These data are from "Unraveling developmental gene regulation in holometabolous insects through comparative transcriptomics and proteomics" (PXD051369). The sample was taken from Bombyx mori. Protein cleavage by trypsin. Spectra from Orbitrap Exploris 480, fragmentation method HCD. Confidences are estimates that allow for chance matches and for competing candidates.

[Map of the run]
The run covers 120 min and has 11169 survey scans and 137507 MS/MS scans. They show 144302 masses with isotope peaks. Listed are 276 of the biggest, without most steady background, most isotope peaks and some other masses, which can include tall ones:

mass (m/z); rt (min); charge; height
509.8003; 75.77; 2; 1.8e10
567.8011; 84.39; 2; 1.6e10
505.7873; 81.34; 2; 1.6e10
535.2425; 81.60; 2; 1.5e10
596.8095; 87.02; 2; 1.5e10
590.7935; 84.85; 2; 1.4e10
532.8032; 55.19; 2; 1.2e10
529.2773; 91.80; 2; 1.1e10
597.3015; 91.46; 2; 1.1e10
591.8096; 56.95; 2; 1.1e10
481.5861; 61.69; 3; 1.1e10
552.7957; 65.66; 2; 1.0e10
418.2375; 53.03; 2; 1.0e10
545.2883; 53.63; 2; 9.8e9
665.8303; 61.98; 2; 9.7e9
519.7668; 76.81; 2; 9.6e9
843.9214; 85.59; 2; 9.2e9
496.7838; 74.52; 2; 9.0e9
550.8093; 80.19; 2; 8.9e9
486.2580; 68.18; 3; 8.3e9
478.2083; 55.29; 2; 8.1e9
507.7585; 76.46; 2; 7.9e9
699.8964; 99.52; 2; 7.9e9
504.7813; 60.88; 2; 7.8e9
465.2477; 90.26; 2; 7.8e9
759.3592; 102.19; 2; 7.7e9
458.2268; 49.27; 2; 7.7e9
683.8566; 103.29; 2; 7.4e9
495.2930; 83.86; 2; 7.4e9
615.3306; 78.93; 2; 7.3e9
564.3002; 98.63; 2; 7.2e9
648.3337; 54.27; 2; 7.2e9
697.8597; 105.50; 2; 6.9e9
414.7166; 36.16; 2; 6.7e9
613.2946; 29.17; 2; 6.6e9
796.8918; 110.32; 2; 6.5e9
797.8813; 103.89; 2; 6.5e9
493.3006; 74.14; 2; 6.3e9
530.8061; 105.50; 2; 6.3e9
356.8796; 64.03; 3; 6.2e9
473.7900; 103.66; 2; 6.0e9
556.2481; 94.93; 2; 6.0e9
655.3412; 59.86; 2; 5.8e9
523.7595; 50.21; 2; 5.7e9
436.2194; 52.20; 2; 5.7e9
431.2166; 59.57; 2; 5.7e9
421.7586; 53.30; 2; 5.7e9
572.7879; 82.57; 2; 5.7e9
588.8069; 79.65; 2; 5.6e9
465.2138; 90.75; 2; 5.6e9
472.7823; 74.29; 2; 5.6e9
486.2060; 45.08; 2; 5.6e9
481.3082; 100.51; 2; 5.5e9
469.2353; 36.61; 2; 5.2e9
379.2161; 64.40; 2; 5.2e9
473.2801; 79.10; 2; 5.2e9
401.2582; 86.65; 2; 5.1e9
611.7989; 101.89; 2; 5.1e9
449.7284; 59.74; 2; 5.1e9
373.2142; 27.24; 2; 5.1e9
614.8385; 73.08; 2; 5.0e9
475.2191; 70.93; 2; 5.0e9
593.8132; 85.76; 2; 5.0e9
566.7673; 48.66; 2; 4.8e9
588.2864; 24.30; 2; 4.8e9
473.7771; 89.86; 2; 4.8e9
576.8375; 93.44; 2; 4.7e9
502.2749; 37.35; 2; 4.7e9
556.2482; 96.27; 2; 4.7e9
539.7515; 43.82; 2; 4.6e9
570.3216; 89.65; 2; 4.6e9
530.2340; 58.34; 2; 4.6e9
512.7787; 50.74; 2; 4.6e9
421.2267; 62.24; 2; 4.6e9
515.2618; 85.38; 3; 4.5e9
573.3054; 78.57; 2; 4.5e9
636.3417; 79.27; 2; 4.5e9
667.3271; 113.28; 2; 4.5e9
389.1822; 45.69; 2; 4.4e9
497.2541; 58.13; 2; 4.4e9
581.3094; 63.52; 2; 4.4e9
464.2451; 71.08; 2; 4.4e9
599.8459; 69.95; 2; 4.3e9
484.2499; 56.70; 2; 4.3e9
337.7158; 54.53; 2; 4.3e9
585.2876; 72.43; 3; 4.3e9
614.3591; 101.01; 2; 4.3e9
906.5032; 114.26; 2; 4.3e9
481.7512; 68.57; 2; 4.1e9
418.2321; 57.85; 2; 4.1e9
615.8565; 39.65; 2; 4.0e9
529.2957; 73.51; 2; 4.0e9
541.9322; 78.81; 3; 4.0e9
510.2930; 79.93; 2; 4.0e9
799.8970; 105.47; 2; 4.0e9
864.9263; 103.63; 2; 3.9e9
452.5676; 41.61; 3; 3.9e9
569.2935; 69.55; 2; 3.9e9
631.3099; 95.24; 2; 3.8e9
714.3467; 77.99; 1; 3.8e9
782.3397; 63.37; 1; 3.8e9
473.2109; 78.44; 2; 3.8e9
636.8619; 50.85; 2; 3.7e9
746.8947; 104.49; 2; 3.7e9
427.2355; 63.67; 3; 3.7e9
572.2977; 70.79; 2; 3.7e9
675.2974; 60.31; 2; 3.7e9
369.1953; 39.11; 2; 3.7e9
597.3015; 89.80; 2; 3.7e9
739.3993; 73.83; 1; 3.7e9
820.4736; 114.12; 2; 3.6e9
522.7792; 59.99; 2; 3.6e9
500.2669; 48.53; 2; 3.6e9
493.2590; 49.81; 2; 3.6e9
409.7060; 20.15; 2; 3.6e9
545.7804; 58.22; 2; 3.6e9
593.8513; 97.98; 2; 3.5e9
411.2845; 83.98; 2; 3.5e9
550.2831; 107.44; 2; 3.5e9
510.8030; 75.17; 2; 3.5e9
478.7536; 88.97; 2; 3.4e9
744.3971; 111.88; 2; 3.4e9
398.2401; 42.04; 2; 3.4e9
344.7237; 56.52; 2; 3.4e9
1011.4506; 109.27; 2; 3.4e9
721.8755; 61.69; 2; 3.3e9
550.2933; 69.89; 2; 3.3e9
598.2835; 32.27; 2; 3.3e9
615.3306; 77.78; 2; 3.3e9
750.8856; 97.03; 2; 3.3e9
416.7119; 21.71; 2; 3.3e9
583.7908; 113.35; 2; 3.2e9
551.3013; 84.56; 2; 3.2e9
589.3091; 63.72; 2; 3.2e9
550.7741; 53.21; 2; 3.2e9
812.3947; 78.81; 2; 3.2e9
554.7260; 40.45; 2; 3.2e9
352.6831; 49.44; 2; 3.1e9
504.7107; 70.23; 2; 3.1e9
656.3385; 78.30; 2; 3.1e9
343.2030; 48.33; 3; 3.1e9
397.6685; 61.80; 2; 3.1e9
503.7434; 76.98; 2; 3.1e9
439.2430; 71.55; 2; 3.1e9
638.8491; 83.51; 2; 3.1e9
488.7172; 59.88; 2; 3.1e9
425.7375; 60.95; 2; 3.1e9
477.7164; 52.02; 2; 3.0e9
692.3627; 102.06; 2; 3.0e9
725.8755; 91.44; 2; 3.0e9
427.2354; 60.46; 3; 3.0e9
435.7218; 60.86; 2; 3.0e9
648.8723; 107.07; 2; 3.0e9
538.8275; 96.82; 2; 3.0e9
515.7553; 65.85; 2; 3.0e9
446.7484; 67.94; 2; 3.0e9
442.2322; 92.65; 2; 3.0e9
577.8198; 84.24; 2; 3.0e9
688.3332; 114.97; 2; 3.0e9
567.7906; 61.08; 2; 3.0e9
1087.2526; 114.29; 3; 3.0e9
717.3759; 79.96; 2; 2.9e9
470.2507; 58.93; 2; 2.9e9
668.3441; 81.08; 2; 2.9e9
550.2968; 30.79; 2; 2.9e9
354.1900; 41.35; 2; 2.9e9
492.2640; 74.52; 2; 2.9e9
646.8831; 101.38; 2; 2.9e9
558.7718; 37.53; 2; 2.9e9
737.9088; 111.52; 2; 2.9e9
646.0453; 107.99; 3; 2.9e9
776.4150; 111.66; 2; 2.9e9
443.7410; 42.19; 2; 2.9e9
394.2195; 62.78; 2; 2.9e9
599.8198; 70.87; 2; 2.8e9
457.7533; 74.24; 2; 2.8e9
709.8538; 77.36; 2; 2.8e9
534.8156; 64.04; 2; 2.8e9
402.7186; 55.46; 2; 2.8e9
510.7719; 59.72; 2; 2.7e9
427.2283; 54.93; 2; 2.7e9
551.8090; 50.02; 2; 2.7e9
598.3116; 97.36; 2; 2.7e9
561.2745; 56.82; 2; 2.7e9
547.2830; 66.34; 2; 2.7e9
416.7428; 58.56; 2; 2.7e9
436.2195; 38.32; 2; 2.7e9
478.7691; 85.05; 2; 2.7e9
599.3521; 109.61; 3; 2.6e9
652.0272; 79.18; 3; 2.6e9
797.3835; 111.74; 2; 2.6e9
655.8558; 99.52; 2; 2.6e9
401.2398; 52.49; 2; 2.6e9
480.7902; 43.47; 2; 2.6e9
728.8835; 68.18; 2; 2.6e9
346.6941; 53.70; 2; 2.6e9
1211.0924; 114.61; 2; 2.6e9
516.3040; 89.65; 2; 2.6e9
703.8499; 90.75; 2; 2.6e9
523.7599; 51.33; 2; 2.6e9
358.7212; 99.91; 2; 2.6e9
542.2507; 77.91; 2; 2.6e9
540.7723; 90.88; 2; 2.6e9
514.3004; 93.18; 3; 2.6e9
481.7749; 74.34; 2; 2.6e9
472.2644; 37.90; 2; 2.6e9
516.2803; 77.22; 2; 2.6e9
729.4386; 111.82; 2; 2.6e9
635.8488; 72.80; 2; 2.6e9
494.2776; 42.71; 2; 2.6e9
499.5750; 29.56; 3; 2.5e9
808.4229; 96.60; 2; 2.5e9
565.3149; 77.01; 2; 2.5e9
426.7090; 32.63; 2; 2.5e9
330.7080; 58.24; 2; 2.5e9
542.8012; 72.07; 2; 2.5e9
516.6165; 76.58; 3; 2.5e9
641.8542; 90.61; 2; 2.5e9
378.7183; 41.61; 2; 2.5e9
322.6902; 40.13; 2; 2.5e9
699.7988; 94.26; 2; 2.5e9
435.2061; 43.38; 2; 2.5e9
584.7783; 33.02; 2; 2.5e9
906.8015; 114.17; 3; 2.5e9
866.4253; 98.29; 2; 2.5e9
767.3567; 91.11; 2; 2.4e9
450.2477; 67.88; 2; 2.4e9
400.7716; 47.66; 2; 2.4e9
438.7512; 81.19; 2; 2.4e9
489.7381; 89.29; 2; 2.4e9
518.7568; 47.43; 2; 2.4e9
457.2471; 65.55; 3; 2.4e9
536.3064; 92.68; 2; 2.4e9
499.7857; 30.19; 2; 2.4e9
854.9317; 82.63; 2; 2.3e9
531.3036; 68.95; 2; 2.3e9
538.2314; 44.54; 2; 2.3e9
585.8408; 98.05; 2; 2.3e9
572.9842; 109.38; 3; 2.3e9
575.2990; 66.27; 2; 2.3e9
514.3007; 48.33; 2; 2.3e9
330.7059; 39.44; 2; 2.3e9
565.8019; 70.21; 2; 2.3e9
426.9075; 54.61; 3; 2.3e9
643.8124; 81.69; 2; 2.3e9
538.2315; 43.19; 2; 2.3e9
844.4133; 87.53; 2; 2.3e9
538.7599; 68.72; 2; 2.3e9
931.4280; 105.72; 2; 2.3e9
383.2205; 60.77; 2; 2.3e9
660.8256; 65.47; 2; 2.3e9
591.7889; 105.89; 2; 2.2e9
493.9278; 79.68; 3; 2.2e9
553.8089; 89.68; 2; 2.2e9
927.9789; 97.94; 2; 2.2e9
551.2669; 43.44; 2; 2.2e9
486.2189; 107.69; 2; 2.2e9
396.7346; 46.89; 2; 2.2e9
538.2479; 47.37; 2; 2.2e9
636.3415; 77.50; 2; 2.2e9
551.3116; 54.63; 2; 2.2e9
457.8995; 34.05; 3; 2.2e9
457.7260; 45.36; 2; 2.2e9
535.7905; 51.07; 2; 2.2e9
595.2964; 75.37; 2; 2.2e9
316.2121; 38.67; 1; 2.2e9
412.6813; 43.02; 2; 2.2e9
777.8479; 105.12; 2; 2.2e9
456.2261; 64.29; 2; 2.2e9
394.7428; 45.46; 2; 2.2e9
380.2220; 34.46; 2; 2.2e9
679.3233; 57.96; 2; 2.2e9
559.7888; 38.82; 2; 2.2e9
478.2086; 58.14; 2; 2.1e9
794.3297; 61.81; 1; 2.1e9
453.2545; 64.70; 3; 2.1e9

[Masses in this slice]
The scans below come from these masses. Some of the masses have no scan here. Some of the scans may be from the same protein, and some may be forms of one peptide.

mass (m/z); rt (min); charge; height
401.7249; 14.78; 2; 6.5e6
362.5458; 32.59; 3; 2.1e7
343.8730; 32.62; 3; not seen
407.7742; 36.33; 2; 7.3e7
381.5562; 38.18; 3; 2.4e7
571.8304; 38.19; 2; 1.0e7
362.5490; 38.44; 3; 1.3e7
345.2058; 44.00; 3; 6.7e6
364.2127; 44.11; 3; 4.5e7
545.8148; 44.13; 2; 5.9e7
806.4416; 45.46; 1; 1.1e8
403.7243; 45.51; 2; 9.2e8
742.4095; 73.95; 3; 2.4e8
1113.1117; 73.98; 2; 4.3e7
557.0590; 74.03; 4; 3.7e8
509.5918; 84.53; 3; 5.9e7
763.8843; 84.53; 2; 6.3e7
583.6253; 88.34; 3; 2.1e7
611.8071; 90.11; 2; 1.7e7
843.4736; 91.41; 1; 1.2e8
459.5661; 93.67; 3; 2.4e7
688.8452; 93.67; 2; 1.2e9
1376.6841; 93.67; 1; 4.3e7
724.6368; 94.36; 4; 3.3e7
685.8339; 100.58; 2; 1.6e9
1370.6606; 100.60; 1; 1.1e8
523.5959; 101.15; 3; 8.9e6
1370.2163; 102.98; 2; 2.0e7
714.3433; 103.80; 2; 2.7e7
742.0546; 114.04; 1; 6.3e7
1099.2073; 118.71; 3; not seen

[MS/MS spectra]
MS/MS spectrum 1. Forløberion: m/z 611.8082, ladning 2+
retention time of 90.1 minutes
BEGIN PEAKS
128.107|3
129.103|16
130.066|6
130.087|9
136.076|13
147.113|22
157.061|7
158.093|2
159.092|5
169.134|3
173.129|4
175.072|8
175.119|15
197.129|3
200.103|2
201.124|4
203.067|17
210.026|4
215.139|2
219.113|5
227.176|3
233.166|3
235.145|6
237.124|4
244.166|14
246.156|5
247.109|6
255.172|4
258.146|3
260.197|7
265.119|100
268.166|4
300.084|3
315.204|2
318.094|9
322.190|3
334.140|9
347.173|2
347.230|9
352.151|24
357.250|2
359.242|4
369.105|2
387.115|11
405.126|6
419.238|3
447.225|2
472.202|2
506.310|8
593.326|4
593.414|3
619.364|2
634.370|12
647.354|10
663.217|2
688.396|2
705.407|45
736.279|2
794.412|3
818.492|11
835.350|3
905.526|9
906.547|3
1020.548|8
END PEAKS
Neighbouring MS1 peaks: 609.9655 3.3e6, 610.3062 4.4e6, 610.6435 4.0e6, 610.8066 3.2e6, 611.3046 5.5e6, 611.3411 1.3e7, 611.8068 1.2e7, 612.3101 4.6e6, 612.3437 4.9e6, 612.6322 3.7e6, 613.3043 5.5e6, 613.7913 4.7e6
Peak labels: 158.093 y1-NH3 | 175.072 a2 | 175.119 y1 | 203.067 b2 | 246.156 y2 | 300.084 b3-H2O | 318.094 b3 | 347.173 int. AQF | 359.242 y3 | 387.115 b4-H2O | 405.126 b4 | 506.310 y4 | 634.370 y5 | 705.407 y6 | 818.492 y7 | 905.526 y8 | 1020.548 y9
Best candidate: SDDSIAQFLAR [0.99]
Protein: Apolipophorins (A0A8R2AHC4)

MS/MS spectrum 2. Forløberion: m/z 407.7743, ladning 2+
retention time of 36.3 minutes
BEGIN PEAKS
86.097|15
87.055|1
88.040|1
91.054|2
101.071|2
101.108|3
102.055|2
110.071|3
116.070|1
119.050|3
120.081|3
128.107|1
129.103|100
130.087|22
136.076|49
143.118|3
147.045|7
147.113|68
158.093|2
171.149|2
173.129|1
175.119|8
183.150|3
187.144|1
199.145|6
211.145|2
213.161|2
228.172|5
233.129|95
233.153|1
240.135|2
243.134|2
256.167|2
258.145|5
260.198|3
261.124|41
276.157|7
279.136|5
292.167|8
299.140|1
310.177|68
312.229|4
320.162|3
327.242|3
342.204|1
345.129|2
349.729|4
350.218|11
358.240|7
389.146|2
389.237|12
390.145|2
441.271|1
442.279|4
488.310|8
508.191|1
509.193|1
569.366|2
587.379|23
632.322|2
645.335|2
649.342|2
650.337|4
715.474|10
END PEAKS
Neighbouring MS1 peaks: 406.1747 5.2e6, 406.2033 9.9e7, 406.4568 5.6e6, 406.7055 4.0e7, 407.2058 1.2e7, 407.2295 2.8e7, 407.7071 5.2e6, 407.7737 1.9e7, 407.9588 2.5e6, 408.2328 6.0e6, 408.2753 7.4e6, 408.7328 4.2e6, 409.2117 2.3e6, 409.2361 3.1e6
Peak labels: 86.097 immonium L/I | 101.108 immonium K | 102.055 immonium E | 129.103 y1-H2O | 130.087 y1-NH3 | 147.113 y1 | 211.145 b2-NH3 | 228.172 b2 | 258.145 y2-H2O | 276.157 y2 | 312.229 int. VVL | 327.242 b3 | 342.204 int. VLE | 349.729 y6-NH3++ | 358.240 y6++ | 389.237 y3 | 441.271 int. VVLE | 488.310 y4 | 569.366 y5-H2O | 587.379 y5 | 715.474 y6
Best candidate: VKVVLEK [0.95]
Protein: Apolipophorins (A0A8R2AHC4)

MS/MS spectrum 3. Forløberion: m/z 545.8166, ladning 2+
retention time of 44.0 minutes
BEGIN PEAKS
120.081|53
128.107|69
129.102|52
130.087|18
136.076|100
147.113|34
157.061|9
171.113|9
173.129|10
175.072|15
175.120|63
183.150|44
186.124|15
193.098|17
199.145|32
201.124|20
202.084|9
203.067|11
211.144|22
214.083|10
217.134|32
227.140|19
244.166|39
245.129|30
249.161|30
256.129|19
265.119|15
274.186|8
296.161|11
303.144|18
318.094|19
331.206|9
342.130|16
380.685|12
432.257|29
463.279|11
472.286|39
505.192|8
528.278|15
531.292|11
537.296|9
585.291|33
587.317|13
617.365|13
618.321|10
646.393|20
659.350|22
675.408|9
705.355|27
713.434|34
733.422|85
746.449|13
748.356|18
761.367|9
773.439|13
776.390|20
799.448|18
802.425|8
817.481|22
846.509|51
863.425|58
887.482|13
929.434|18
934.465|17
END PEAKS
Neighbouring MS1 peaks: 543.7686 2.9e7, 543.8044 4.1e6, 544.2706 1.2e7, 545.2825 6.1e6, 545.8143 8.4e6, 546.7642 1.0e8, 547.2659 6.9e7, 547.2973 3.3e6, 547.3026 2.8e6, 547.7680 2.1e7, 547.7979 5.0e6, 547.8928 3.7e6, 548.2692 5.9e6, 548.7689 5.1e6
Peak labels: 120.081 immonium F | 129.102 y1-H2O | 130.087 y1-NH3 | 147.113 y1 | 217.134 a2 | 245.129 b2 | 463.279 y9-H2O++ | 472.286 y9++ | 537.296 prec-NH3++ | 646.393 y6 | 733.422 y7 | 846.509 y8
Best candidate: FPLSGSAK(+57.02)VK [0.70]
Protein: Apolipophorins (A0A8R2AHC4), if the peptide is right

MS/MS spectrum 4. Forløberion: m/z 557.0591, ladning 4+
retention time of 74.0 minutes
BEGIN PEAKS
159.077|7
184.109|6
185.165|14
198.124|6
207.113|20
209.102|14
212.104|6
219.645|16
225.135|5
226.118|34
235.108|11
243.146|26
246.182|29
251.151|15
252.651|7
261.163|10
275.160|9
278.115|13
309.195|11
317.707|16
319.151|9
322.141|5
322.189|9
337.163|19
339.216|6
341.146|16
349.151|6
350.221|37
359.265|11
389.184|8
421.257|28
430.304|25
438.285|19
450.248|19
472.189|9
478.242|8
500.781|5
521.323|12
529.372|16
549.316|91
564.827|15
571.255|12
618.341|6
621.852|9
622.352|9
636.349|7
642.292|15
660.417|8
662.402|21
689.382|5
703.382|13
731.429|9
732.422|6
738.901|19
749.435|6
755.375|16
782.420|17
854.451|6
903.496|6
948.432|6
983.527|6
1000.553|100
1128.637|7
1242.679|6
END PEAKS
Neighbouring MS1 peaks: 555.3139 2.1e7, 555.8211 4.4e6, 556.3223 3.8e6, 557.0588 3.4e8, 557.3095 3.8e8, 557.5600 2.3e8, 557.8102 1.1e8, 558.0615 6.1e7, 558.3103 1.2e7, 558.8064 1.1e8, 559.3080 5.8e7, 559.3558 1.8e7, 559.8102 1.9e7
Peak labels: 159.077 int. SA | 184.109 int. PN-CO | 185.165 a2 | 207.113 int. AY-CO | 209.102 int. HA | 212.104 int. PN | 235.108 int. AY | 243.146 int. NK | 246.182 y2 | 251.151 int. LH | 275.160 b5++ | 278.115 int. YN | 322.141 int. SAY | 322.189 int. LHA | 337.163 int. HAQ | 341.146 int. PNE | 349.151 int. AYN | 350.221 b3 | 359.265 y3 | 421.257 b4 | 430.304 y4 | 450.248 int. LHAQ | 472.189 int. PNEM | 500.781 y9++ | 521.323 a5 | 529.372 y5 | 549.316 b5 | 564.827 y10++ | 571.255 int. PNEMV | 621.852 y11++ | 622.352 y11++ iso1 | 642.292 int. PNEMVA | 660.417 y6 | 662.402 b6 | 703.382 y12++ | 731.429 b7-H2O | 738.901 y13++ | 749.435 b7 | 782.420 y14++ | 903.496 y8 | 983.527 b9 | 1000.553 y9 | 1128.637 y10 | 1242.679 y11
Best candidate: VLHAQISAYNKPNEMVALVK [0.99]
Protein: Apolipophorins (A0A8R2AHC4)

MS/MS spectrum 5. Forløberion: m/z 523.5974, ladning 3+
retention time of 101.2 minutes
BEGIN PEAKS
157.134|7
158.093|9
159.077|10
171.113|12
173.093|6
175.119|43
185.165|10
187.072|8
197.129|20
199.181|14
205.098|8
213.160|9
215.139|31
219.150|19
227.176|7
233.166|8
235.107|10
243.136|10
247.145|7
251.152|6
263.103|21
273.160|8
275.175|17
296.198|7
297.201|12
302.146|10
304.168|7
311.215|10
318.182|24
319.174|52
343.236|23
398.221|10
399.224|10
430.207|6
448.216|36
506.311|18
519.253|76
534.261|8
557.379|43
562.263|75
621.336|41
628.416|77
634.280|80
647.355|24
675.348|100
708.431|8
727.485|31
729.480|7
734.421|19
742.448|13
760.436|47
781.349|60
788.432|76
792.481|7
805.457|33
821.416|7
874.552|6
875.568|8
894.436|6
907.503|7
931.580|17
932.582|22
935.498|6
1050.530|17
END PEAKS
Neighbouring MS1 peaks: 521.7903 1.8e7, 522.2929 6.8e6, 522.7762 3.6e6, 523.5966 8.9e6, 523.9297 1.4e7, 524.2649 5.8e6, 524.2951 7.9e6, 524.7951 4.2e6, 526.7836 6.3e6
Peak labels: 158.093 y1-NH3 | 159.077 int. DA-CO | 175.119 y1 | 187.072 int. DA | 199.181 int. LL-CO | 215.139 int. EL-CO | 227.176 int. LL | 235.107 int. SF | 243.136 int. EL | 263.103 int. FD | 302.146 y3-NH3 | 319.174 y3 | 430.207 y4-H2O | 448.216 y4 | 519.253 y5 | 562.263 b4 | 634.280 y6 | 647.355 a5 | 675.348 b5 | 760.436 a6 | 781.349 y7 | 788.432 b6 | 894.436 y8 | 907.503 a7 | 935.498 b7 | 1050.530 b8
Best candidate: (+42.01)-RSFELLFDAEGSR [0.70]
Protein: Apolipophorins (A0A8R2AHC4), if the peptide is right

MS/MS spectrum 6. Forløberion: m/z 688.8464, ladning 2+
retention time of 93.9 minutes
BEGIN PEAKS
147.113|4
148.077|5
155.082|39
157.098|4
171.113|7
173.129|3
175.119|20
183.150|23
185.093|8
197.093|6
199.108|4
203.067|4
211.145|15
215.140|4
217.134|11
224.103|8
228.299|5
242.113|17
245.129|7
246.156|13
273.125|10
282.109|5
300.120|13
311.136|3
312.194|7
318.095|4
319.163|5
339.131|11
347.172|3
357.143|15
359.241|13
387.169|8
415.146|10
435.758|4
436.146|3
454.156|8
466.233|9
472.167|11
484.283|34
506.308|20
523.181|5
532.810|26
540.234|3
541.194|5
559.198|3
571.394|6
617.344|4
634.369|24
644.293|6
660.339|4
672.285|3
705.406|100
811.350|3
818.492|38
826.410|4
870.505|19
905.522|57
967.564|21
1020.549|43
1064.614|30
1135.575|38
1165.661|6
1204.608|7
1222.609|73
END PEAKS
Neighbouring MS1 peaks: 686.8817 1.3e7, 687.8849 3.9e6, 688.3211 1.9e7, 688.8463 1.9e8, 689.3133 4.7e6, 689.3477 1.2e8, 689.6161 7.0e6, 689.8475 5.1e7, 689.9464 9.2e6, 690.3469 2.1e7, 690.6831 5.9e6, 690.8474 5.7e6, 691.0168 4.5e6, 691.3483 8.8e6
Compared with scan 1, the neutral mass is about 154.08 Da heavier. Recurring here: scan 1's y2, y3, y4, y5, y6, y7, y8 and y9. Moved by the same mass: that scan's b2 to 357.143 (b4 here), b3 to 472.167 (b5 here), b4 to 559.198 (b6 here).
Peak labels: 155.082 b2 | 157.098 int. PS-CO | 175.119 y1 | 185.093 int. PS | 203.067 int. SD | 224.103 b3-H2O | 242.113 b3 | 246.156 y2 | 282.109 int. PSD-H2O | 300.120 int. PSD | 318.095 int. SDD | 339.131 b4-H2O | 347.172 int. AQF | 357.143 b4 | 359.241 y3 | 415.146 int. PSDD | 454.156 b5-H2O | 472.167 b5 | 506.308 y4 | 541.194 b6-H2O | 559.198 b6 | 617.344 y5-NH3 | 634.369 y5 | 644.293 a7 | 660.339 y12++ | 672.285 b7 | 705.406 y6 | 818.492 y7 | 905.522 y8 | 1020.549 y9 | 1135.575 y10 | 1204.608 y11-H2O | 1222.609 y11
Best candidate: GPSDDSIAQFLAR [0.99]
Protein: Apolipophorins (A0A8R2AHC4)

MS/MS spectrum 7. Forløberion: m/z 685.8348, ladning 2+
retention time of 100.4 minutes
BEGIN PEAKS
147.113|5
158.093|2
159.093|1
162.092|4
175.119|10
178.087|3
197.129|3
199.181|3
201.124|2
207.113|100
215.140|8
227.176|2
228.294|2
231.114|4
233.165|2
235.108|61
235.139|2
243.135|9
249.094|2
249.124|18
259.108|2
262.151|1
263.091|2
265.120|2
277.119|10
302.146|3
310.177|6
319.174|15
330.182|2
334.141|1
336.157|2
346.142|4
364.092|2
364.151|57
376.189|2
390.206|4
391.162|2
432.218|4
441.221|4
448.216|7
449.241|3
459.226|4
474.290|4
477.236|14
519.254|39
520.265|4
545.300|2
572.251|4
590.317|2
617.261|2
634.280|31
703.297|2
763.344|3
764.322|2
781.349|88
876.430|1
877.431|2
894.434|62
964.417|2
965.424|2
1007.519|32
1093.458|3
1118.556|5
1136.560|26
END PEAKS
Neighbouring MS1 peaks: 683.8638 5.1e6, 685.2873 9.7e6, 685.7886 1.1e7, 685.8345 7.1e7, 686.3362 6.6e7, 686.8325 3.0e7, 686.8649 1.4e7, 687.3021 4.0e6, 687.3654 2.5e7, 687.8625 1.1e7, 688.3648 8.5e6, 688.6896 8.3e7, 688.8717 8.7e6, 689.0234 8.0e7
Peak labels: 158.093 y1-NH3 | 175.119 y1 | 199.181 int. LL-CO | 207.113 a2 | 215.140 int. EL-CO | 227.176 int. LL | 235.108 b2 | 243.135 int. EL | 249.124 int. FE-CO | 259.108 int. FE-H2O | 262.151 y2 | 277.119 int. FE | 302.146 y3-NH3 | 319.174 y3 | 334.141 int. FDA | 336.157 a3 | 346.142 b3-H2O | 364.151 b3 | 376.189 int. LFD | 390.206 int. FEL | 448.216 y4 | 449.241 a4 | 459.226 b4-H2O | 477.236 b4 | 519.254 y5 | 590.317 b5 | 634.280 y6 | 763.344 y7-H2O | 764.322 y7-NH3 | 781.349 y7 | 876.430 y8-H2O | 894.434 y8 | 1007.519 y9 | 1118.556 y10-H2O | 1136.560 y10
Best candidate: SFELLFDAEGSR [0.99]
Protein: Apolipophorins (A0A8R2AHC4)

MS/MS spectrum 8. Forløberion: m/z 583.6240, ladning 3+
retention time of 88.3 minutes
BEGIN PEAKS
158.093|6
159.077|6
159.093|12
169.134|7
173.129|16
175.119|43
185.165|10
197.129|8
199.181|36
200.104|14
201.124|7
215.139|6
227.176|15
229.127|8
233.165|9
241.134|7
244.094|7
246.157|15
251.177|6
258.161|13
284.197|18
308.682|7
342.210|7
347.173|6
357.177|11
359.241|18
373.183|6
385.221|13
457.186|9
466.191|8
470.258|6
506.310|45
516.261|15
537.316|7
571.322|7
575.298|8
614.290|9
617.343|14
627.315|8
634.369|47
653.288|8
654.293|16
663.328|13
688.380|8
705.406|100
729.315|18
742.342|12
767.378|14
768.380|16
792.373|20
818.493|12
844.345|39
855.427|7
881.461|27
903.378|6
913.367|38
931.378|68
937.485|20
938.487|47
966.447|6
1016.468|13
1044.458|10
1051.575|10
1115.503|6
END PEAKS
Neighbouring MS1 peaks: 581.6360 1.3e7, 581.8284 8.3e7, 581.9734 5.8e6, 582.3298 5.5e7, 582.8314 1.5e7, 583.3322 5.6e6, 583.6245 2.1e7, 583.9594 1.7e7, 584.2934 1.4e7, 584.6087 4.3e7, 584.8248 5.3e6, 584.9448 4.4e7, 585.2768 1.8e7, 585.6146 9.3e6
Against scan 6, this peptide measures about 372.17 Da heavier. Shared peaks include scan 6's y1, y2, y3, y4, y5, y6 and y7. Moved by the same mass: scan 6's b3 to 614.290 (b6 here), b4 to 729.315 (b7 here), b5 to 844.345 (b8 here), b6 to 931.378 (b9 here), b7 to 1044.458 (b10 here).
Peak labels: 158.093 y1-NH3 | 173.129 int. SI-CO | 175.119 y1 | 200.104 int. AQ | 201.124 int. SI | 229.127 y2-NH3 | 246.157 y2 | 347.173 int. AQF | 359.241 y3 | 373.183 b3 | 457.186 b9-H2O++ | 466.191 b9++ | 506.310 y4 | 614.290 b6 | 617.343 y5-NH3 | 634.369 y5 | 688.380 y6-NH3 | 705.406 y6 | 729.315 b7 | 818.493 y7 | 844.345 b8 | 903.378 a9 | 913.367 b9-H2O | 931.378 b9 | 1016.468 a10 | 1044.458 b10 | 1115.503 b11
Best candidate: DTRGPSDDSIAQFLAR [0.99]
Protein: Apolipophorins (A0A8R2AHC4)

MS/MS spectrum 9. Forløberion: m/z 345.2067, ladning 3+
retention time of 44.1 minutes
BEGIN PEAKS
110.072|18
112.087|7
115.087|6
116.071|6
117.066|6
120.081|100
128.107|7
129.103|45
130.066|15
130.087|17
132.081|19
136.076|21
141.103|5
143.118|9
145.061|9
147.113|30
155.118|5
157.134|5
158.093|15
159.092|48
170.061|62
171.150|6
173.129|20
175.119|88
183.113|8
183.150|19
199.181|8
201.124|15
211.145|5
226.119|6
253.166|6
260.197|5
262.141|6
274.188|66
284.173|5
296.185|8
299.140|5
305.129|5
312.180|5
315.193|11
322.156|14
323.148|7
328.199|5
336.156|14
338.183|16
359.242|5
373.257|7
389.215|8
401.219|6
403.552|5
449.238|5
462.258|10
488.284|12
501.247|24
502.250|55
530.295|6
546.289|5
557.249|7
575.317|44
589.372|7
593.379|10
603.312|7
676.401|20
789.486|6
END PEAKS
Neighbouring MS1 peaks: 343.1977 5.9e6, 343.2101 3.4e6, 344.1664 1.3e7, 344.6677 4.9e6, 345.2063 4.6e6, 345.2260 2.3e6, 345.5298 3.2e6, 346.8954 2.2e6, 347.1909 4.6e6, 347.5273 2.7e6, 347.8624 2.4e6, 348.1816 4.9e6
Peak labels: 120.081 immonium F | 129.103 y1-H2O | 130.087 y1-NH3 | 147.113 y1 | 296.185 y9+++ | 589.372 y6 | 676.401 y7 | 789.486 y8
Best candidate: FPLSGSAKVK [0.70]
Protein: Apolipophorins (A0A8R2AHC4), if the peptide is right

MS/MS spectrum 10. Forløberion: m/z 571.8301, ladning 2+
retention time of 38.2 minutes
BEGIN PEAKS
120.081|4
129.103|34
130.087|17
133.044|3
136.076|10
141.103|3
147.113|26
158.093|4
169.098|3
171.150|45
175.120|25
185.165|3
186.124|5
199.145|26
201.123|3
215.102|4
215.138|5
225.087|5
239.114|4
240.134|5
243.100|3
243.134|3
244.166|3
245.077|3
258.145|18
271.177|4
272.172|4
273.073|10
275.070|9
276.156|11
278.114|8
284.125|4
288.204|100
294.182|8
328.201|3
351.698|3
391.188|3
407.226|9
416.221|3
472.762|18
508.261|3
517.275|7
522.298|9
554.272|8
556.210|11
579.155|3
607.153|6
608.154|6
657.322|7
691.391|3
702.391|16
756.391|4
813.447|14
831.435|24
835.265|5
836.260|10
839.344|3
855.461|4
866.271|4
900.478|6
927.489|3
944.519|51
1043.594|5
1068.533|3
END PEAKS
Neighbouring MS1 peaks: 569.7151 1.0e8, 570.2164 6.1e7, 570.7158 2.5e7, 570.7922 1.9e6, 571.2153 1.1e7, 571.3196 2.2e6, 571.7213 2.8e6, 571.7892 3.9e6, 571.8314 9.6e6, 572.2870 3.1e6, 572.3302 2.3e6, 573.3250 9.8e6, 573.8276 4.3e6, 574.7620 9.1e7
Peak labels: 158.093 y1-NH3 | 171.150 a2 | 175.120 y1 | 199.145 b2 | 215.138 int. LE-CO | 243.134 int. LE | 271.177 y2-NH3 | 288.204 y2 | 351.698 y5++ | 416.221 y6++ | 472.762 y7++ | 517.275 y4 | 522.298 y8++ | 702.391 y5 | 831.435 y6 | 855.461 b7 | 927.489 y7-NH3 | 944.519 y7 | 1043.594 y8
Best candidate: VVLEK(+57.02)NDLR [0.75]
Protein: Apolipophorins (A0A8R2AHC4), if the peptide is right

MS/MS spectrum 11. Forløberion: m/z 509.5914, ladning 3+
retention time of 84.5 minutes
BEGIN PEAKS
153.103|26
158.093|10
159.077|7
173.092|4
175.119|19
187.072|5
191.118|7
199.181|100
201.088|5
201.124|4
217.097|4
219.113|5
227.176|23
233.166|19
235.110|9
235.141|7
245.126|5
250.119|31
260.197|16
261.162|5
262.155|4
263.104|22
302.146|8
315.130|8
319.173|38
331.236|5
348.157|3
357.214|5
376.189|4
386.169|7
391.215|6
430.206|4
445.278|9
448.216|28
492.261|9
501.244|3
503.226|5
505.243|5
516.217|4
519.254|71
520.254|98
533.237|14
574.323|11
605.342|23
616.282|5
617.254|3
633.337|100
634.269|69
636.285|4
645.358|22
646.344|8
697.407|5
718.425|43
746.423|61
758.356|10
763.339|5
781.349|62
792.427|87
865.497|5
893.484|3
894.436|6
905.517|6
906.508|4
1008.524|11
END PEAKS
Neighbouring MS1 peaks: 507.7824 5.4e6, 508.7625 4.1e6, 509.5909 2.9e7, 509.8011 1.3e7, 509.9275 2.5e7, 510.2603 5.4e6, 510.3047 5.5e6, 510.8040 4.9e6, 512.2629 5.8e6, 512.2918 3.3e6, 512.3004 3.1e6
Relative to scan 7, the neutral mass is about 156.10 Da heavier. The peaks in common include that scan's y1, y2, y3, y4, y5, y7 and y8. Moved by the same mass: that scan's b3 to 520.254 (b4 here), b4 to 633.337 (b5 here), b5 to 746.423 (b6 here).
Peak labels: 158.093 y1-NH3 | 159.077 int. DA-CO | 173.092 int. AE-CO | 175.119 y1 | 187.072 int. DA | 201.088 int. AE | 217.097 int. SF-H2O | 233.166 int. LF-CO | 235.110 int. SF | 245.126 y2-NH3 | 261.162 int. LF | 262.155 y2 | 263.104 int. FD | 302.146 y3-NH3 | 319.173 y3 | 376.189 int. LFD | 430.206 y4-H2O | 448.216 y4 | 492.261 a4 | 501.244 y5-H2O | 503.226 b4-NH3 | 519.254 y5 | 520.254 b4 | 605.342 a5 | 617.254 y6-NH3 | 633.337 b5 | 718.425 a6 | 746.423 b6 | 763.339 y7-H2O | 781.349 y7 | 865.497 a7 | 893.484 b7 | 894.436 y8 | 1008.524 b8
Best candidate: RSFELLFDAEGSR [0.99]
Protein: Apolipophorins (A0A8R2AHC4)
Probably mixed in: LIFAENAIK, 2+, precursor 509.80. Ions: 227.176 b2 | 260.197 y2 | 331.236 y3 | 445.278 y4 | 574.323 b5 | 645.358 y6 | 792.427 y7 | 905.517 y8

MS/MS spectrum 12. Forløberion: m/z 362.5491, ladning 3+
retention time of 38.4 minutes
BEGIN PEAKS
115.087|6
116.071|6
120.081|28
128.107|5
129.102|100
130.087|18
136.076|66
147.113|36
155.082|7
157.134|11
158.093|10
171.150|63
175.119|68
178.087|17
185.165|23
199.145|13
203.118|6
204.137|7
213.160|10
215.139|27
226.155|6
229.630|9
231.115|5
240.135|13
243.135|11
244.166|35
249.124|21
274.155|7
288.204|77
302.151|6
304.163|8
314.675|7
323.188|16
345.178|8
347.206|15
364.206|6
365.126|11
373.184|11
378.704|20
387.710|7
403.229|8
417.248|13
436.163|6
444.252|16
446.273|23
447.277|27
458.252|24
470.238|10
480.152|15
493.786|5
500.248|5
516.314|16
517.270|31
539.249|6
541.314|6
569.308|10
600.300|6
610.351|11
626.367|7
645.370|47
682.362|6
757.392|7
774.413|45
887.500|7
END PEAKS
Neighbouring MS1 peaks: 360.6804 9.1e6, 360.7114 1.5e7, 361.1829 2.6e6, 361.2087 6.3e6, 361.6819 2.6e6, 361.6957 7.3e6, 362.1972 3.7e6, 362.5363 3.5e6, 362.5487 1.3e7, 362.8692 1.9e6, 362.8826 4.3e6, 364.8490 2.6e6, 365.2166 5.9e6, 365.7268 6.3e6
Peak labels: 158.093 y1-NH3 | 171.150 a2 | 175.119 y1 | 199.145 b2 | 288.204 y2 | 314.675 y5-NH3++ | 323.188 y5++ | 378.704 y6-H2O++ | 387.710 y6++ | 403.229 y3 | 444.252 y7++ | 493.786 y8++ | 500.248 y4-NH3 | 517.270 y4 | 645.370 y5 | 757.392 y6-NH3 | 774.413 y6 | 887.500 y7
Best candidate: VVLEKNDLR [0.99]
Protein: Apolipophorins (A0A8R2AHC4)

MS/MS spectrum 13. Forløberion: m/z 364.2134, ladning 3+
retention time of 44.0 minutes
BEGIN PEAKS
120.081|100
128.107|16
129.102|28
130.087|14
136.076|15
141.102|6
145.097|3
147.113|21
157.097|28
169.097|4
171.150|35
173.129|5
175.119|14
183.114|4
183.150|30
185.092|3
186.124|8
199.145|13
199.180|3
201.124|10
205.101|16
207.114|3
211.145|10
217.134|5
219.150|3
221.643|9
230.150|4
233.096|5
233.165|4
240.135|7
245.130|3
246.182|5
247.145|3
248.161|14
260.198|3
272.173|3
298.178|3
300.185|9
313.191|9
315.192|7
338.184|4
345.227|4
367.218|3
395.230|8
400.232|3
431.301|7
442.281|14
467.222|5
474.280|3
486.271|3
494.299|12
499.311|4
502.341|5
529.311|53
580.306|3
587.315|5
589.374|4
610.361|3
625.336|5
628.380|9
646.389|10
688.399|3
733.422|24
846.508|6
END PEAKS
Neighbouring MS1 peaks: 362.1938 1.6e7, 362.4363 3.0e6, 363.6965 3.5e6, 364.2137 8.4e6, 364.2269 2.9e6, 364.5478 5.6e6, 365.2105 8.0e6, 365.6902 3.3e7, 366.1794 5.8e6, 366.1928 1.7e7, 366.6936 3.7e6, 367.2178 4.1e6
Peak labels: 120.081 immonium F | 129.102 y1-H2O | 130.087 y1-NH3 | 147.113 y1 | 217.134 a2 | 245.130 b2 | 246.182 y2 | 298.178 int. PLS | 315.192 y6-NH3++ | 367.218 y7++ | 431.301 y3 | 502.341 y4 | 589.374 y5 | 628.380 y6-H2O | 646.389 y6 | 733.422 y7 | 846.508 y8
Best candidate: FPLSGSAK(+57.02)VK [0.90]
Protein: Apolipophorins (A0A8R2AHC4)

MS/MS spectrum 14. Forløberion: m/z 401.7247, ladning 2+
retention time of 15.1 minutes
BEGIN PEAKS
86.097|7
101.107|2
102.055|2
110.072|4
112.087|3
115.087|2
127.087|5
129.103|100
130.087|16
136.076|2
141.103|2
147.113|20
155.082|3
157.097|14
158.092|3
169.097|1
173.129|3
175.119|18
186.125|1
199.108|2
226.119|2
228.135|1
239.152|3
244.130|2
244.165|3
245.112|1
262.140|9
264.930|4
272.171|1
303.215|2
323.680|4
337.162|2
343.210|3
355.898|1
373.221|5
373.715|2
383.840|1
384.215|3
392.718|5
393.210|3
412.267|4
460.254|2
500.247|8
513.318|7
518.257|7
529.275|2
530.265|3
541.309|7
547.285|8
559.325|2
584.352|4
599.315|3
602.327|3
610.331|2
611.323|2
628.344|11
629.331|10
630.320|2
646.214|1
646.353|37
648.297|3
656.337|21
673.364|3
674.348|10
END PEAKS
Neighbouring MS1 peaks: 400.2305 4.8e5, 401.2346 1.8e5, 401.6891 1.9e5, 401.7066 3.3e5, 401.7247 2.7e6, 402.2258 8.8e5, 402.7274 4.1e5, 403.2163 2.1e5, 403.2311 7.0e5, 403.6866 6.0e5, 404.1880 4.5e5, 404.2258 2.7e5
Peak labels: 101.107 immonium K | 102.055 immonium E | 112.087 immonium R-NH3 | 129.103 a2 | 130.087 y1-NH3 | 147.113 y1 | 157.097 b2 | 244.130 y2-H2O | 245.112 y2-NH3 | 262.140 y2 | 323.680 y5++ | 392.718 prec-H2O++ | 393.210 prec-NH3++ | 412.267 b4 | 500.247 int. VRED | 513.318 a5 | 529.275 y4-H2O | 541.309 b5 | 547.285 y4 | 628.344 y5-H2O | 629.331 y5-NH3 | 646.353 y5 | 656.337 b6
Best candidate: GVVREDK [0.99]
Protein: Apolipophorins (A0A8R2AHC4)

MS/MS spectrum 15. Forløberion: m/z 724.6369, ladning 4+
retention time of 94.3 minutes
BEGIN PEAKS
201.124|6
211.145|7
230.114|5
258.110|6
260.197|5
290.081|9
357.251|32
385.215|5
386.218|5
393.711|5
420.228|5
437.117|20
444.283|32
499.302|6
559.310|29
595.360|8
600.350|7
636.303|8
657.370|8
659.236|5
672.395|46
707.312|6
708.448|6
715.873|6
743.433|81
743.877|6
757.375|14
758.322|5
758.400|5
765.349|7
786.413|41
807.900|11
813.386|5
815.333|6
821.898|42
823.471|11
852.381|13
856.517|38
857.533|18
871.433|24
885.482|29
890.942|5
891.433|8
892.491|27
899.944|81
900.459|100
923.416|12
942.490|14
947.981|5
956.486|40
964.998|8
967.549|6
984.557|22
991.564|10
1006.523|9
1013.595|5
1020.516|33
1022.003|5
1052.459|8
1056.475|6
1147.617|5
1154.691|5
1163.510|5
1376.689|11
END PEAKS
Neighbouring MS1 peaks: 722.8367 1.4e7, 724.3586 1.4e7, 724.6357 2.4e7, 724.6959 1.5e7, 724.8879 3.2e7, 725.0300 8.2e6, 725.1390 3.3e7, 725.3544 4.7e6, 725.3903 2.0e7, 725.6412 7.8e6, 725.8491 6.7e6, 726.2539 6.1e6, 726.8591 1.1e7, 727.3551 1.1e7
Peak labels: 211.145 int. PI | 230.114 int. TQ | 260.197 y2 | 357.251 y3 | 386.218 b3 | 393.711 b7++ | 444.283 y4 | 499.302 b4 | 559.310 y5 | 600.350 b5 | 657.370 b6 | 672.395 y6 | 743.433 y7 | 757.375 b13++ | 786.413 b7 | 813.386 b14-NH3++ | 821.898 b14++ | 856.517 y8 | 871.433 b15++ | 885.482 b8 | 890.942 b16-H2O++ | 891.433 b16-NH3++ | 899.944 b16++ | 947.981 b17-NH3++ | 956.486 b17++ | 967.549 y9-NH3 | 984.557 b9 | 1020.516 b18++ | 1147.617 b10 | 1154.691 y11 | 1376.689 b12
Best candidate: RTQLTGEVVYNDHEVGLQIALDSPIK [0.99]
Protein: Apolipophorins (A0A8R2AHC4)

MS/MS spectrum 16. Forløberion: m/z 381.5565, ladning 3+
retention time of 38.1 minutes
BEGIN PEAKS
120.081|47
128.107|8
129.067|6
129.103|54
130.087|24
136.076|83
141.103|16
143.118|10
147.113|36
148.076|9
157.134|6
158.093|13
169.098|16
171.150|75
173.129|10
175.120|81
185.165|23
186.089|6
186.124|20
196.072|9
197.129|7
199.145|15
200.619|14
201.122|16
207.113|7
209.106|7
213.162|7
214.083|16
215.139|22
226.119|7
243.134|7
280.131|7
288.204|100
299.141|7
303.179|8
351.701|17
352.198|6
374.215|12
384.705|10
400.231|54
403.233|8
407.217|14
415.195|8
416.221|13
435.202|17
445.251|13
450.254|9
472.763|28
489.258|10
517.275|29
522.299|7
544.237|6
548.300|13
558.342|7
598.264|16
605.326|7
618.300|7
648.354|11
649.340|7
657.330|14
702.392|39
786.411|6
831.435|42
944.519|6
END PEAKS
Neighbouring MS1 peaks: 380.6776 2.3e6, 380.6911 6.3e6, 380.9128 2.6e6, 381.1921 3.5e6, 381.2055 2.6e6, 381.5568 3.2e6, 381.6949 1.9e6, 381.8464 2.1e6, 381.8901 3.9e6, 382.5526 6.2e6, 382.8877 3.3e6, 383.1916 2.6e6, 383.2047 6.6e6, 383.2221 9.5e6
Relative to scan 12, the neutral mass is about 57.02 Da heavier. Shared peaks include that scan's b2, y1, y2, y3 and y4. Moved by the same mass, divided by the ion's charge: scan 12's y5 to 702.392, y5++ to 351.701, y6 to 831.435, y6++ to 416.221, y7 to 944.519.
Peak labels: 158.093 y1-NH3 | 171.150 a2 | 175.120 y1 | 199.145 b2 | 288.204 y2 | 351.701 y5++ | 403.233 y3 | 407.217 y6-H2O++ | 415.195 int. K(+57.02)ND | 416.221 y6++ | 472.763 y7++ | 517.275 y4 | 522.299 y8++ | 544.237 int. EK(+57.02)ND | 702.392 y5 | 831.435 y6 | 944.519 y7
Best candidate: VVLEK(+57.02)NDLR [0.90]
Protein: Apolipophorins (A0A8R2AHC4)

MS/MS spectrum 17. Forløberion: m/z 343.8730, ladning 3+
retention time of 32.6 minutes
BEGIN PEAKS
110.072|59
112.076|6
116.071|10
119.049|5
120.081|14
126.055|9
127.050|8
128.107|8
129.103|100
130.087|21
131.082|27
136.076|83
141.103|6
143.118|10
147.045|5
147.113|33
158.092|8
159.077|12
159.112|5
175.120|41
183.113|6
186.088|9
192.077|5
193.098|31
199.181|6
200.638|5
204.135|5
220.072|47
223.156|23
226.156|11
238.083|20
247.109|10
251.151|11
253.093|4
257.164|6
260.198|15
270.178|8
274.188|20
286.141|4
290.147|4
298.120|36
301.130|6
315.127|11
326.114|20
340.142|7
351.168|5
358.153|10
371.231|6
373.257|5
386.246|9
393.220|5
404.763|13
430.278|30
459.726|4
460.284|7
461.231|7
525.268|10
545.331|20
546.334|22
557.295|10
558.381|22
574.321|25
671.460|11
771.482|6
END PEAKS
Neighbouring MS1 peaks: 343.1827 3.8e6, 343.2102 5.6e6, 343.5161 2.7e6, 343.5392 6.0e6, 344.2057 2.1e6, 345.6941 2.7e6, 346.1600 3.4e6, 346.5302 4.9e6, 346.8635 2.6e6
Peak labels: 110.072 immonium H | 136.076 immonium Y | 158.092 y1-NH3 | 175.120 y1 | 193.098 a2 | 257.164 y2-NH3 | 270.178 y7+++ | 274.188 y2 | 340.142 b3-H2O | 358.153 b3 | 373.257 y3 | 404.763 y7++ | 430.278 y4 | 671.460 y6
Best candidate: GYHIKGVVR via the M+1 peak [0.99]
Protein: Apolipophorins (A0A8R2AHC4)

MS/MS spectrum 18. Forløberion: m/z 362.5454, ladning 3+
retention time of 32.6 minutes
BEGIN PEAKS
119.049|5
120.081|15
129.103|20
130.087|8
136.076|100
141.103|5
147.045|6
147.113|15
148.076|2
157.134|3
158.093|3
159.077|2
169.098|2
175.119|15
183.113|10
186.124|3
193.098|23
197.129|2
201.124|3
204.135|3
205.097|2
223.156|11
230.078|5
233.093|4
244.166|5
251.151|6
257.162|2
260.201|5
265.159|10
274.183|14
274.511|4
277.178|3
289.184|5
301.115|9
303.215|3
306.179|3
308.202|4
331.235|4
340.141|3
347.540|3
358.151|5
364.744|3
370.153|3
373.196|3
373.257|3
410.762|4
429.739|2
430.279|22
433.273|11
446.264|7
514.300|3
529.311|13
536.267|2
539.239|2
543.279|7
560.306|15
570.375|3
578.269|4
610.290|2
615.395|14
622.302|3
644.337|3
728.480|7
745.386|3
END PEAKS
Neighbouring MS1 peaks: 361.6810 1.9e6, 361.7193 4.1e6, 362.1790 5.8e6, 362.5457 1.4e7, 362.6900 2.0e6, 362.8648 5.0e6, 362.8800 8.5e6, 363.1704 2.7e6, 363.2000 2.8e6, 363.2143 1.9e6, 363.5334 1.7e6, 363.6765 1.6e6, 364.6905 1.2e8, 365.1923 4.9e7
Peak labels: 136.076 immonium Y | 158.093 y1-NH3 | 175.119 y1 | 193.098 a2 | 223.156 int. HI-CO | 251.151 int. HI | 257.162 y2-NH3 | 289.184 y7+++ | 308.202 y5++ | 340.141 b3-H2O | 358.151 b3 | 364.744 y6++ | 373.257 y3 | 430.279 y4 | 433.273 y7++ | 615.395 y5 | 728.480 y6
Best candidate: GYHIK(+57.02)GVVR [0.90]
Protein: Apolipophorins (A0A8R2AHC4)

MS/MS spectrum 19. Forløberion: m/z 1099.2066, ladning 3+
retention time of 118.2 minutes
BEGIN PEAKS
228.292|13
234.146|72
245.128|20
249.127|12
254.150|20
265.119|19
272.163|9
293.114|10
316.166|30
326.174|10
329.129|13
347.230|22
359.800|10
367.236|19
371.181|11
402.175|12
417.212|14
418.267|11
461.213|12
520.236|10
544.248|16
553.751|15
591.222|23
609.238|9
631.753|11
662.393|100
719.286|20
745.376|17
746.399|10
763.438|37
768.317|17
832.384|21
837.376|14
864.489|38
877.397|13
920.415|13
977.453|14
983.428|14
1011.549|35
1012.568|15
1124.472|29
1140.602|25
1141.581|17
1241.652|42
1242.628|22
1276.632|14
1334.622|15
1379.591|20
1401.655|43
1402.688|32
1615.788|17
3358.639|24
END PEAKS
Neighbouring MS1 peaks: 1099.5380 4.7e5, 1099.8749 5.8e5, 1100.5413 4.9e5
Peak labels: 234.146 y2 | 245.128 int. PF | 254.150 int. GLT-H2O | 265.119 a2 | 272.163 int. GLT | 293.114 b2 | 316.166 int. PFA | 329.129 int. PAC(+57.02) | 347.230 y3 | 417.212 int. TPFA | 418.267 y4 | 591.222 int. PAC(+57.02)FD | 662.393 y6 | 719.286 int. PAC(+57.02)FDQ | 746.399 y7-NH3 | 763.438 y7 | 768.317 b6 | 864.489 y8 | 1011.549 y9 | 1124.472 b9 | 1140.602 y10 | 1241.652 y11 | 1379.591 b12-H2O | 1401.655 y12 | 1615.788 y14
Best candidate: EYPAC(+57.02)FDQLSSVLGLTLC(+57.02)TEFTTPFAISK [0.99]
Protein: Apolipophorins (A0A8R2AHC4)

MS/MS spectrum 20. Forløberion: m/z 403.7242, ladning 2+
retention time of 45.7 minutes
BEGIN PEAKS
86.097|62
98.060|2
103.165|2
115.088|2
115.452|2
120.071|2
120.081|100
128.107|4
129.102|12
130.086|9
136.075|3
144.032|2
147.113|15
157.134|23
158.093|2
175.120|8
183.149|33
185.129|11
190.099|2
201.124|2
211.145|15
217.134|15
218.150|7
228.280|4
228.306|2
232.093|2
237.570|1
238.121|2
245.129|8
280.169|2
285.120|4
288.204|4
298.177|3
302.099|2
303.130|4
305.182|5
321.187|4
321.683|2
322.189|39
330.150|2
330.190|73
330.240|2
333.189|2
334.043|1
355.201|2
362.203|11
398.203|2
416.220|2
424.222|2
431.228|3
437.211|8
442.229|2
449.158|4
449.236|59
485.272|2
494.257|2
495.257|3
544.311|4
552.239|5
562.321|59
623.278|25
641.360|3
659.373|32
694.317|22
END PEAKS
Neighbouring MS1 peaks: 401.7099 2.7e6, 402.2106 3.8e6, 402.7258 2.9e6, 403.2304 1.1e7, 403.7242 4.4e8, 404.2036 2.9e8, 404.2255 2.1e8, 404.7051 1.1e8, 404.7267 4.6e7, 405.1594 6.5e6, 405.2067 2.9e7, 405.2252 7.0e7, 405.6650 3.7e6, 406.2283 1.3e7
Against scan 13, the neutral mass is about 284.18 Da lighter. The peaks in common include scan 13's b2 and y1. Moved by the same mass: scan 13's y4 to 218.150 (y2 here), y5 to 305.182 (y3 here), y6 to 362.203 (y4 here), y7 to 449.236 (y5 here), y8 to 562.321 (y6 here).
Peak labels: 86.097 immonium L/I | 120.081 immonium F | 129.102 y1-H2O | 130.086 y1-NH3 | 147.113 y1 | 183.149 int. PL-CO | 201.124 y2-NH3 | 211.145 int. PL | 217.134 a2 | 218.150 y2 | 232.093 int. SGS | 245.129 b2 | 298.177 int. PLS | 303.130 int. SGSA | 305.182 y3 | 321.187 y7-H2O++ | 330.190 y7++ | 355.201 int. PLSG | 362.203 y4 | 431.228 y5-H2O | 442.229 int. PLSGS | 449.236 y5 | 544.311 y6-H2O | 562.321 y6 | 641.360 y7-H2O | 659.373 y7
Best candidate: FPLSGSAK [0.99]
Protein: Apolipophorins (A0A8R2AHC4)

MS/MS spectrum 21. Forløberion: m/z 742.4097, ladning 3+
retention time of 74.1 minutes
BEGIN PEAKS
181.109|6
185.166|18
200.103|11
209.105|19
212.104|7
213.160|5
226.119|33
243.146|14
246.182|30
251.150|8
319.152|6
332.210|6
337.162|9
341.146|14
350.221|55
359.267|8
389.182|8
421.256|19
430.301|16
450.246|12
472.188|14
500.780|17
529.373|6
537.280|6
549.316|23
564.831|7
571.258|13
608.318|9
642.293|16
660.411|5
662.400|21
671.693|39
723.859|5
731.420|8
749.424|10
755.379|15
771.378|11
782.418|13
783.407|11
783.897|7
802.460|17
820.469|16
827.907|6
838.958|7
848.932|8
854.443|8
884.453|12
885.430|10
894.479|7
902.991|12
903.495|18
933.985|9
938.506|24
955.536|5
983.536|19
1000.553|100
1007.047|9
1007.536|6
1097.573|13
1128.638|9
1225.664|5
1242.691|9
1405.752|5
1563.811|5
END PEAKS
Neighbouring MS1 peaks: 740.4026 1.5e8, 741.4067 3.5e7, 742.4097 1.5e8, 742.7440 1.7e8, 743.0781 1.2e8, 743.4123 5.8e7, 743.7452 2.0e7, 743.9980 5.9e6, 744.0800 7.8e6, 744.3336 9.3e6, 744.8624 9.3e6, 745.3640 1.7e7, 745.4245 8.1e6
The same neutral mass as scan 4, in a different charge state and at about the same time. Shared peaks include that scan's y6, y8, y9, y9++, y10, y10++, y11 and y14++.
Peak labels: 181.109 int. HA-CO | 185.166 a2 | 200.103 int. AQ | 209.105 int. HA | 212.104 int. PN | 213.160 b2 | 243.146 int. NK | 246.182 y2 | 251.150 int. LH | 332.210 b3-H2O | 337.162 int. HAQ | 341.146 int. PNE | 350.221 b3 | 359.267 y3 | 421.256 b4 | 430.301 y4 | 450.246 int. LHAQ | 472.188 int. PNEM | 500.780 y9++ | 529.373 y5 | 549.316 b5 | 564.831 y10++ | 571.258 int. PNEMV | 642.293 int. PNEMVA | 660.411 y6 | 662.400 b6 | 671.693 y18+++ | 731.420 b7-H2O | 749.424 b7 | 782.418 y14++ | 783.407 b14++ | 802.460 b8-H2O | 820.469 b8 | 838.958 y15++ | 848.932 b15++ | 894.479 y16-NH3++ | 902.991 y16++ | 903.495 y8 | 933.985 b17++ | 938.506 y17++ | 955.536 a9 | 983.536 b9 | 1000.553 y9 | 1007.047 y18++ | 1097.573 b10 | 1128.638 y10 | 1225.664 b11 | 1242.691 y11 | 1405.752 y12 | 1563.811 y14
Best candidate: VLHAQISAYNKPNEMVALVK [0.99]
Protein: Apolipophorins (A0A8R2AHC4)

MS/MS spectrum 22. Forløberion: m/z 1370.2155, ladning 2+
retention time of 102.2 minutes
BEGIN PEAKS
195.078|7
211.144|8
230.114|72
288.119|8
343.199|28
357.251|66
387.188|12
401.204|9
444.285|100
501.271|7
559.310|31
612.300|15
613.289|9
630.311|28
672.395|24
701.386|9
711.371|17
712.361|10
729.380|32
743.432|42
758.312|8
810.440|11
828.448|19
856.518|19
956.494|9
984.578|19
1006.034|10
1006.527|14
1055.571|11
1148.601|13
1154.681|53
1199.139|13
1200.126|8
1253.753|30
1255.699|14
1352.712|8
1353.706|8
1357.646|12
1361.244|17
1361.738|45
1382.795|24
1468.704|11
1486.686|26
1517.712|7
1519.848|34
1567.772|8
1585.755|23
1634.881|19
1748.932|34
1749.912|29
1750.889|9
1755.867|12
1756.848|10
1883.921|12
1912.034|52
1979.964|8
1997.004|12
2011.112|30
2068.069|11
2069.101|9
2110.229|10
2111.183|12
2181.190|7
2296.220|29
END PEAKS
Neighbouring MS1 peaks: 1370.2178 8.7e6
Relative to scan 15, this peptide measures about 156.10 Da lighter. The peaks in common include scan 15's y3, y4, y5, y6, y7, y8 and y11. Shifted by that mass: that scan's b3 to 230.114 (b2 here), b4 to 343.199 (b3 here), b6 to 501.271 (b5 here), b7 to 630.311 (b6 here), b8 to 729.380 (b7 here).
Peak labels: 211.144 int. PI | 230.114 b2 | 288.119 int. TGE | 343.199 b3 | 357.251 y3 | 387.188 int. TGEV | 401.204 int. LTGE | 444.285 y4 | 501.271 b5 | 559.310 y5 | 612.300 b6-H2O | 613.289 b6-NH3 | 630.311 b6 | 672.395 y6 | 701.386 a7 | 711.371 b7-H2O | 712.361 b7-NH3 | 729.380 b7 | 743.432 y7 | 810.440 b8-H2O | 828.448 b8 | 856.518 y8 | 956.494 y17++ | 984.578 y9 | 1006.034 y18++ | 1006.527 y18++ iso1 | 1055.571 y19++ | 1148.601 y21++ | 1154.681 y11 | 1253.753 y12 | 1357.646 b12 | 1382.795 y13 | 1486.686 b13 | 1519.848 y14 | 1585.755 b14 | 1634.881 y15 | 1748.932 y16 | 1755.867 b16 | 1883.921 b17 | 1979.964 b18-NH3 | 1997.004 b18
Best candidate: TQLTGEVVYNDHEVGLQIALDSPIK [0.99]
Protein: Apolipophorins (A0A8R2AHC4)

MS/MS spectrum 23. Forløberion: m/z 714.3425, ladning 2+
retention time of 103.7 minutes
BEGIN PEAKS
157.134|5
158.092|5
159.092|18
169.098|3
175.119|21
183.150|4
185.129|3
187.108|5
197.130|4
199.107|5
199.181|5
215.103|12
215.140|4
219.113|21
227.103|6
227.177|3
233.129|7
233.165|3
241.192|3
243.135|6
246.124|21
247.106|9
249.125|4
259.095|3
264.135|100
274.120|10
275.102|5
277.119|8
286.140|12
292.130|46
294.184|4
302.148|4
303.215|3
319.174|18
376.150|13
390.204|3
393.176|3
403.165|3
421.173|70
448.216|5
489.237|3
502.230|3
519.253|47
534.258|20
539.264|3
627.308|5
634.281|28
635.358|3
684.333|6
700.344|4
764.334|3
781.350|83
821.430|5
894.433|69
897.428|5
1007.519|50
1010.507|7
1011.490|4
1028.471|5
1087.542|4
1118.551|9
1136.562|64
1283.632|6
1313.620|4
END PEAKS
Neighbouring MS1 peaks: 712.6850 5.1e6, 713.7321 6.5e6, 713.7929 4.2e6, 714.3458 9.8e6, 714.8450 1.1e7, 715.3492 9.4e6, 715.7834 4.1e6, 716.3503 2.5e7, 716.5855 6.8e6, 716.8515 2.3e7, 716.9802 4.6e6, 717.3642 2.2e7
Against scan 7, the neutral mass is about 57.02 Da heavier. Recurring here: that scan's y3, y4, y5, y6, y7, y8, y9 and y10. Shifted by that mass: scan 7's b2 to 292.130, b3 to 421.173, b4 to 534.258.
Peak labels: 158.092 y1-NH3 | 175.119 y1 | 199.181 int. LL-CO | 215.140 int. EL-CO | 227.177 int. LL | 243.135 int. EL | 249.125 int. FE-CO | 264.135 a2 | 274.120 b2-H2O | 277.119 int. FE | 292.130 b2 | 302.148 y3-NH3 | 319.174 y3 | 390.204 int. FEL | 393.176 a3 | 403.165 b3-H2O | 421.173 b3 | 448.216 y4 | 502.230 y5-NH3 | 519.253 y5 | 534.258 b4 | 634.281 y6 | 781.350 y7 | 894.433 y8 | 1007.519 y9 | 1118.551 y10-H2O | 1136.562 y10 | 1283.632 y11
Best candidate: (+57.02)-SFELLFDAEGSR [0.80]
Protein: Apolipophorins (A0A8R2AHC4), if the peptide is right

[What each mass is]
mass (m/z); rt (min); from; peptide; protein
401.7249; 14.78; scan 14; GVVREDK; Apolipophorins (A0A8R2AHC4)
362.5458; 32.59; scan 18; GYHIK(+57.02)GVVR; Apolipophorins (A0A8R2AHC4)
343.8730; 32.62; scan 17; GYHIKGVVR via the M+1 peak; Apolipophorins (A0A8R2AHC4)
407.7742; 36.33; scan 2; VKVVLEK; Apolipophorins (A0A8R2AHC4)
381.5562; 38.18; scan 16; VVLEK(+57.02)NDLR; Apolipophorins (A0A8R2AHC4)
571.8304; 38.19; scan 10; VVLEK(+57.02)NDLR (uncertain); Apolipophorins (A0A8R2AHC4), if the peptide is right
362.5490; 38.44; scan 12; VVLEKNDLR; Apolipophorins (A0A8R2AHC4)
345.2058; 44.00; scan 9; FPLSGSAKVK (uncertain); Apolipophorins (A0A8R2AHC4), if the peptide is right
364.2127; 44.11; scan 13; FPLSGSAK(+57.02)VK; Apolipophorins (A0A8R2AHC4)
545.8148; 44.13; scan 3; FPLSGSAK(+57.02)VK (uncertain); Apolipophorins (A0A8R2AHC4), if the peptide is right
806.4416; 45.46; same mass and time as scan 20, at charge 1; FPLSGSAK; Apolipophorins (A0A8R2AHC4)
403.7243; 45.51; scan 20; FPLSGSAK; Apolipophorins (A0A8R2AHC4)
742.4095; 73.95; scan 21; VLHAQISAYNKPNEMVALVK; Apolipophorins (A0A8R2AHC4)
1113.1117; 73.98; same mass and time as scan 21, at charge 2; VLHAQISAYNKPNEMVALVK; Apolipophorins (A0A8R2AHC4)
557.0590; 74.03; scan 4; VLHAQISAYNKPNEMVALVK; Apolipophorins (A0A8R2AHC4)
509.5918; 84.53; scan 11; RSFELLFDAEGSR; Apolipophorins (A0A8R2AHC4)
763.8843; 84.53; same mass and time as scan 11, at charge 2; RSFELLFDAEGSR; Apolipophorins (A0A8R2AHC4)
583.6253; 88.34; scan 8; DTRGPSDDSIAQFLAR; Apolipophorins (A0A8R2AHC4)
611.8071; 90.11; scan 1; SDDSIAQFLAR; Apolipophorins (A0A8R2AHC4)
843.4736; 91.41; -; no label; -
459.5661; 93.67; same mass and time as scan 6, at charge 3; GPSDDSIAQFLAR; Apolipophorins (A0A8R2AHC4)
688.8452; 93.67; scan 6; GPSDDSIAQFLAR; Apolipophorins (A0A8R2AHC4)
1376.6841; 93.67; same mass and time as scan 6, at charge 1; GPSDDSIAQFLAR; Apolipophorins (A0A8R2AHC4)
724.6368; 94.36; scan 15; RTQLTGEVVYNDHEVGLQIALDSPIK; Apolipophorins (A0A8R2AHC4)
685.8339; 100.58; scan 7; SFELLFDAEGSR; Apolipophorins (A0A8R2AHC4)
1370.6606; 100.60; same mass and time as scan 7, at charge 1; SFELLFDAEGSR; Apolipophorins (A0A8R2AHC4)
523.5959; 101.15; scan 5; (+42.01)-RSFELLFDAEGSR (uncertain); Apolipophorins (A0A8R2AHC4), if the peptide is right
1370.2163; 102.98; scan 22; TQLTGEVVYNDHEVGLQIALDSPIK; Apolipophorins (A0A8R2AHC4)
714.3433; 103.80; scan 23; (+57.02)-SFELLFDAEGSR (uncertain); Apolipophorins (A0A8R2AHC4), if the peptide is right
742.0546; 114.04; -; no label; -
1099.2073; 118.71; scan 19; EYPAC(+57.02)FDQLSSVLGLTLC(+57.02)TEFTTPFAISK; Apolipophorins (A0A8R2AHC4)

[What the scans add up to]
- Scans 1, 2, 4, 6, 7, 8, 11, 12, 13, 14, 15, 16, 17, 18, 19, 20, 21 and 22: 15 peptides of Apolipophorins (A0A8R2AHC4). These scans cover residues 934-1009, 1014-1026 and 1029-1074 of its 3317 residues. Scans 3, 5, 9, 10 and 23 may belong here too.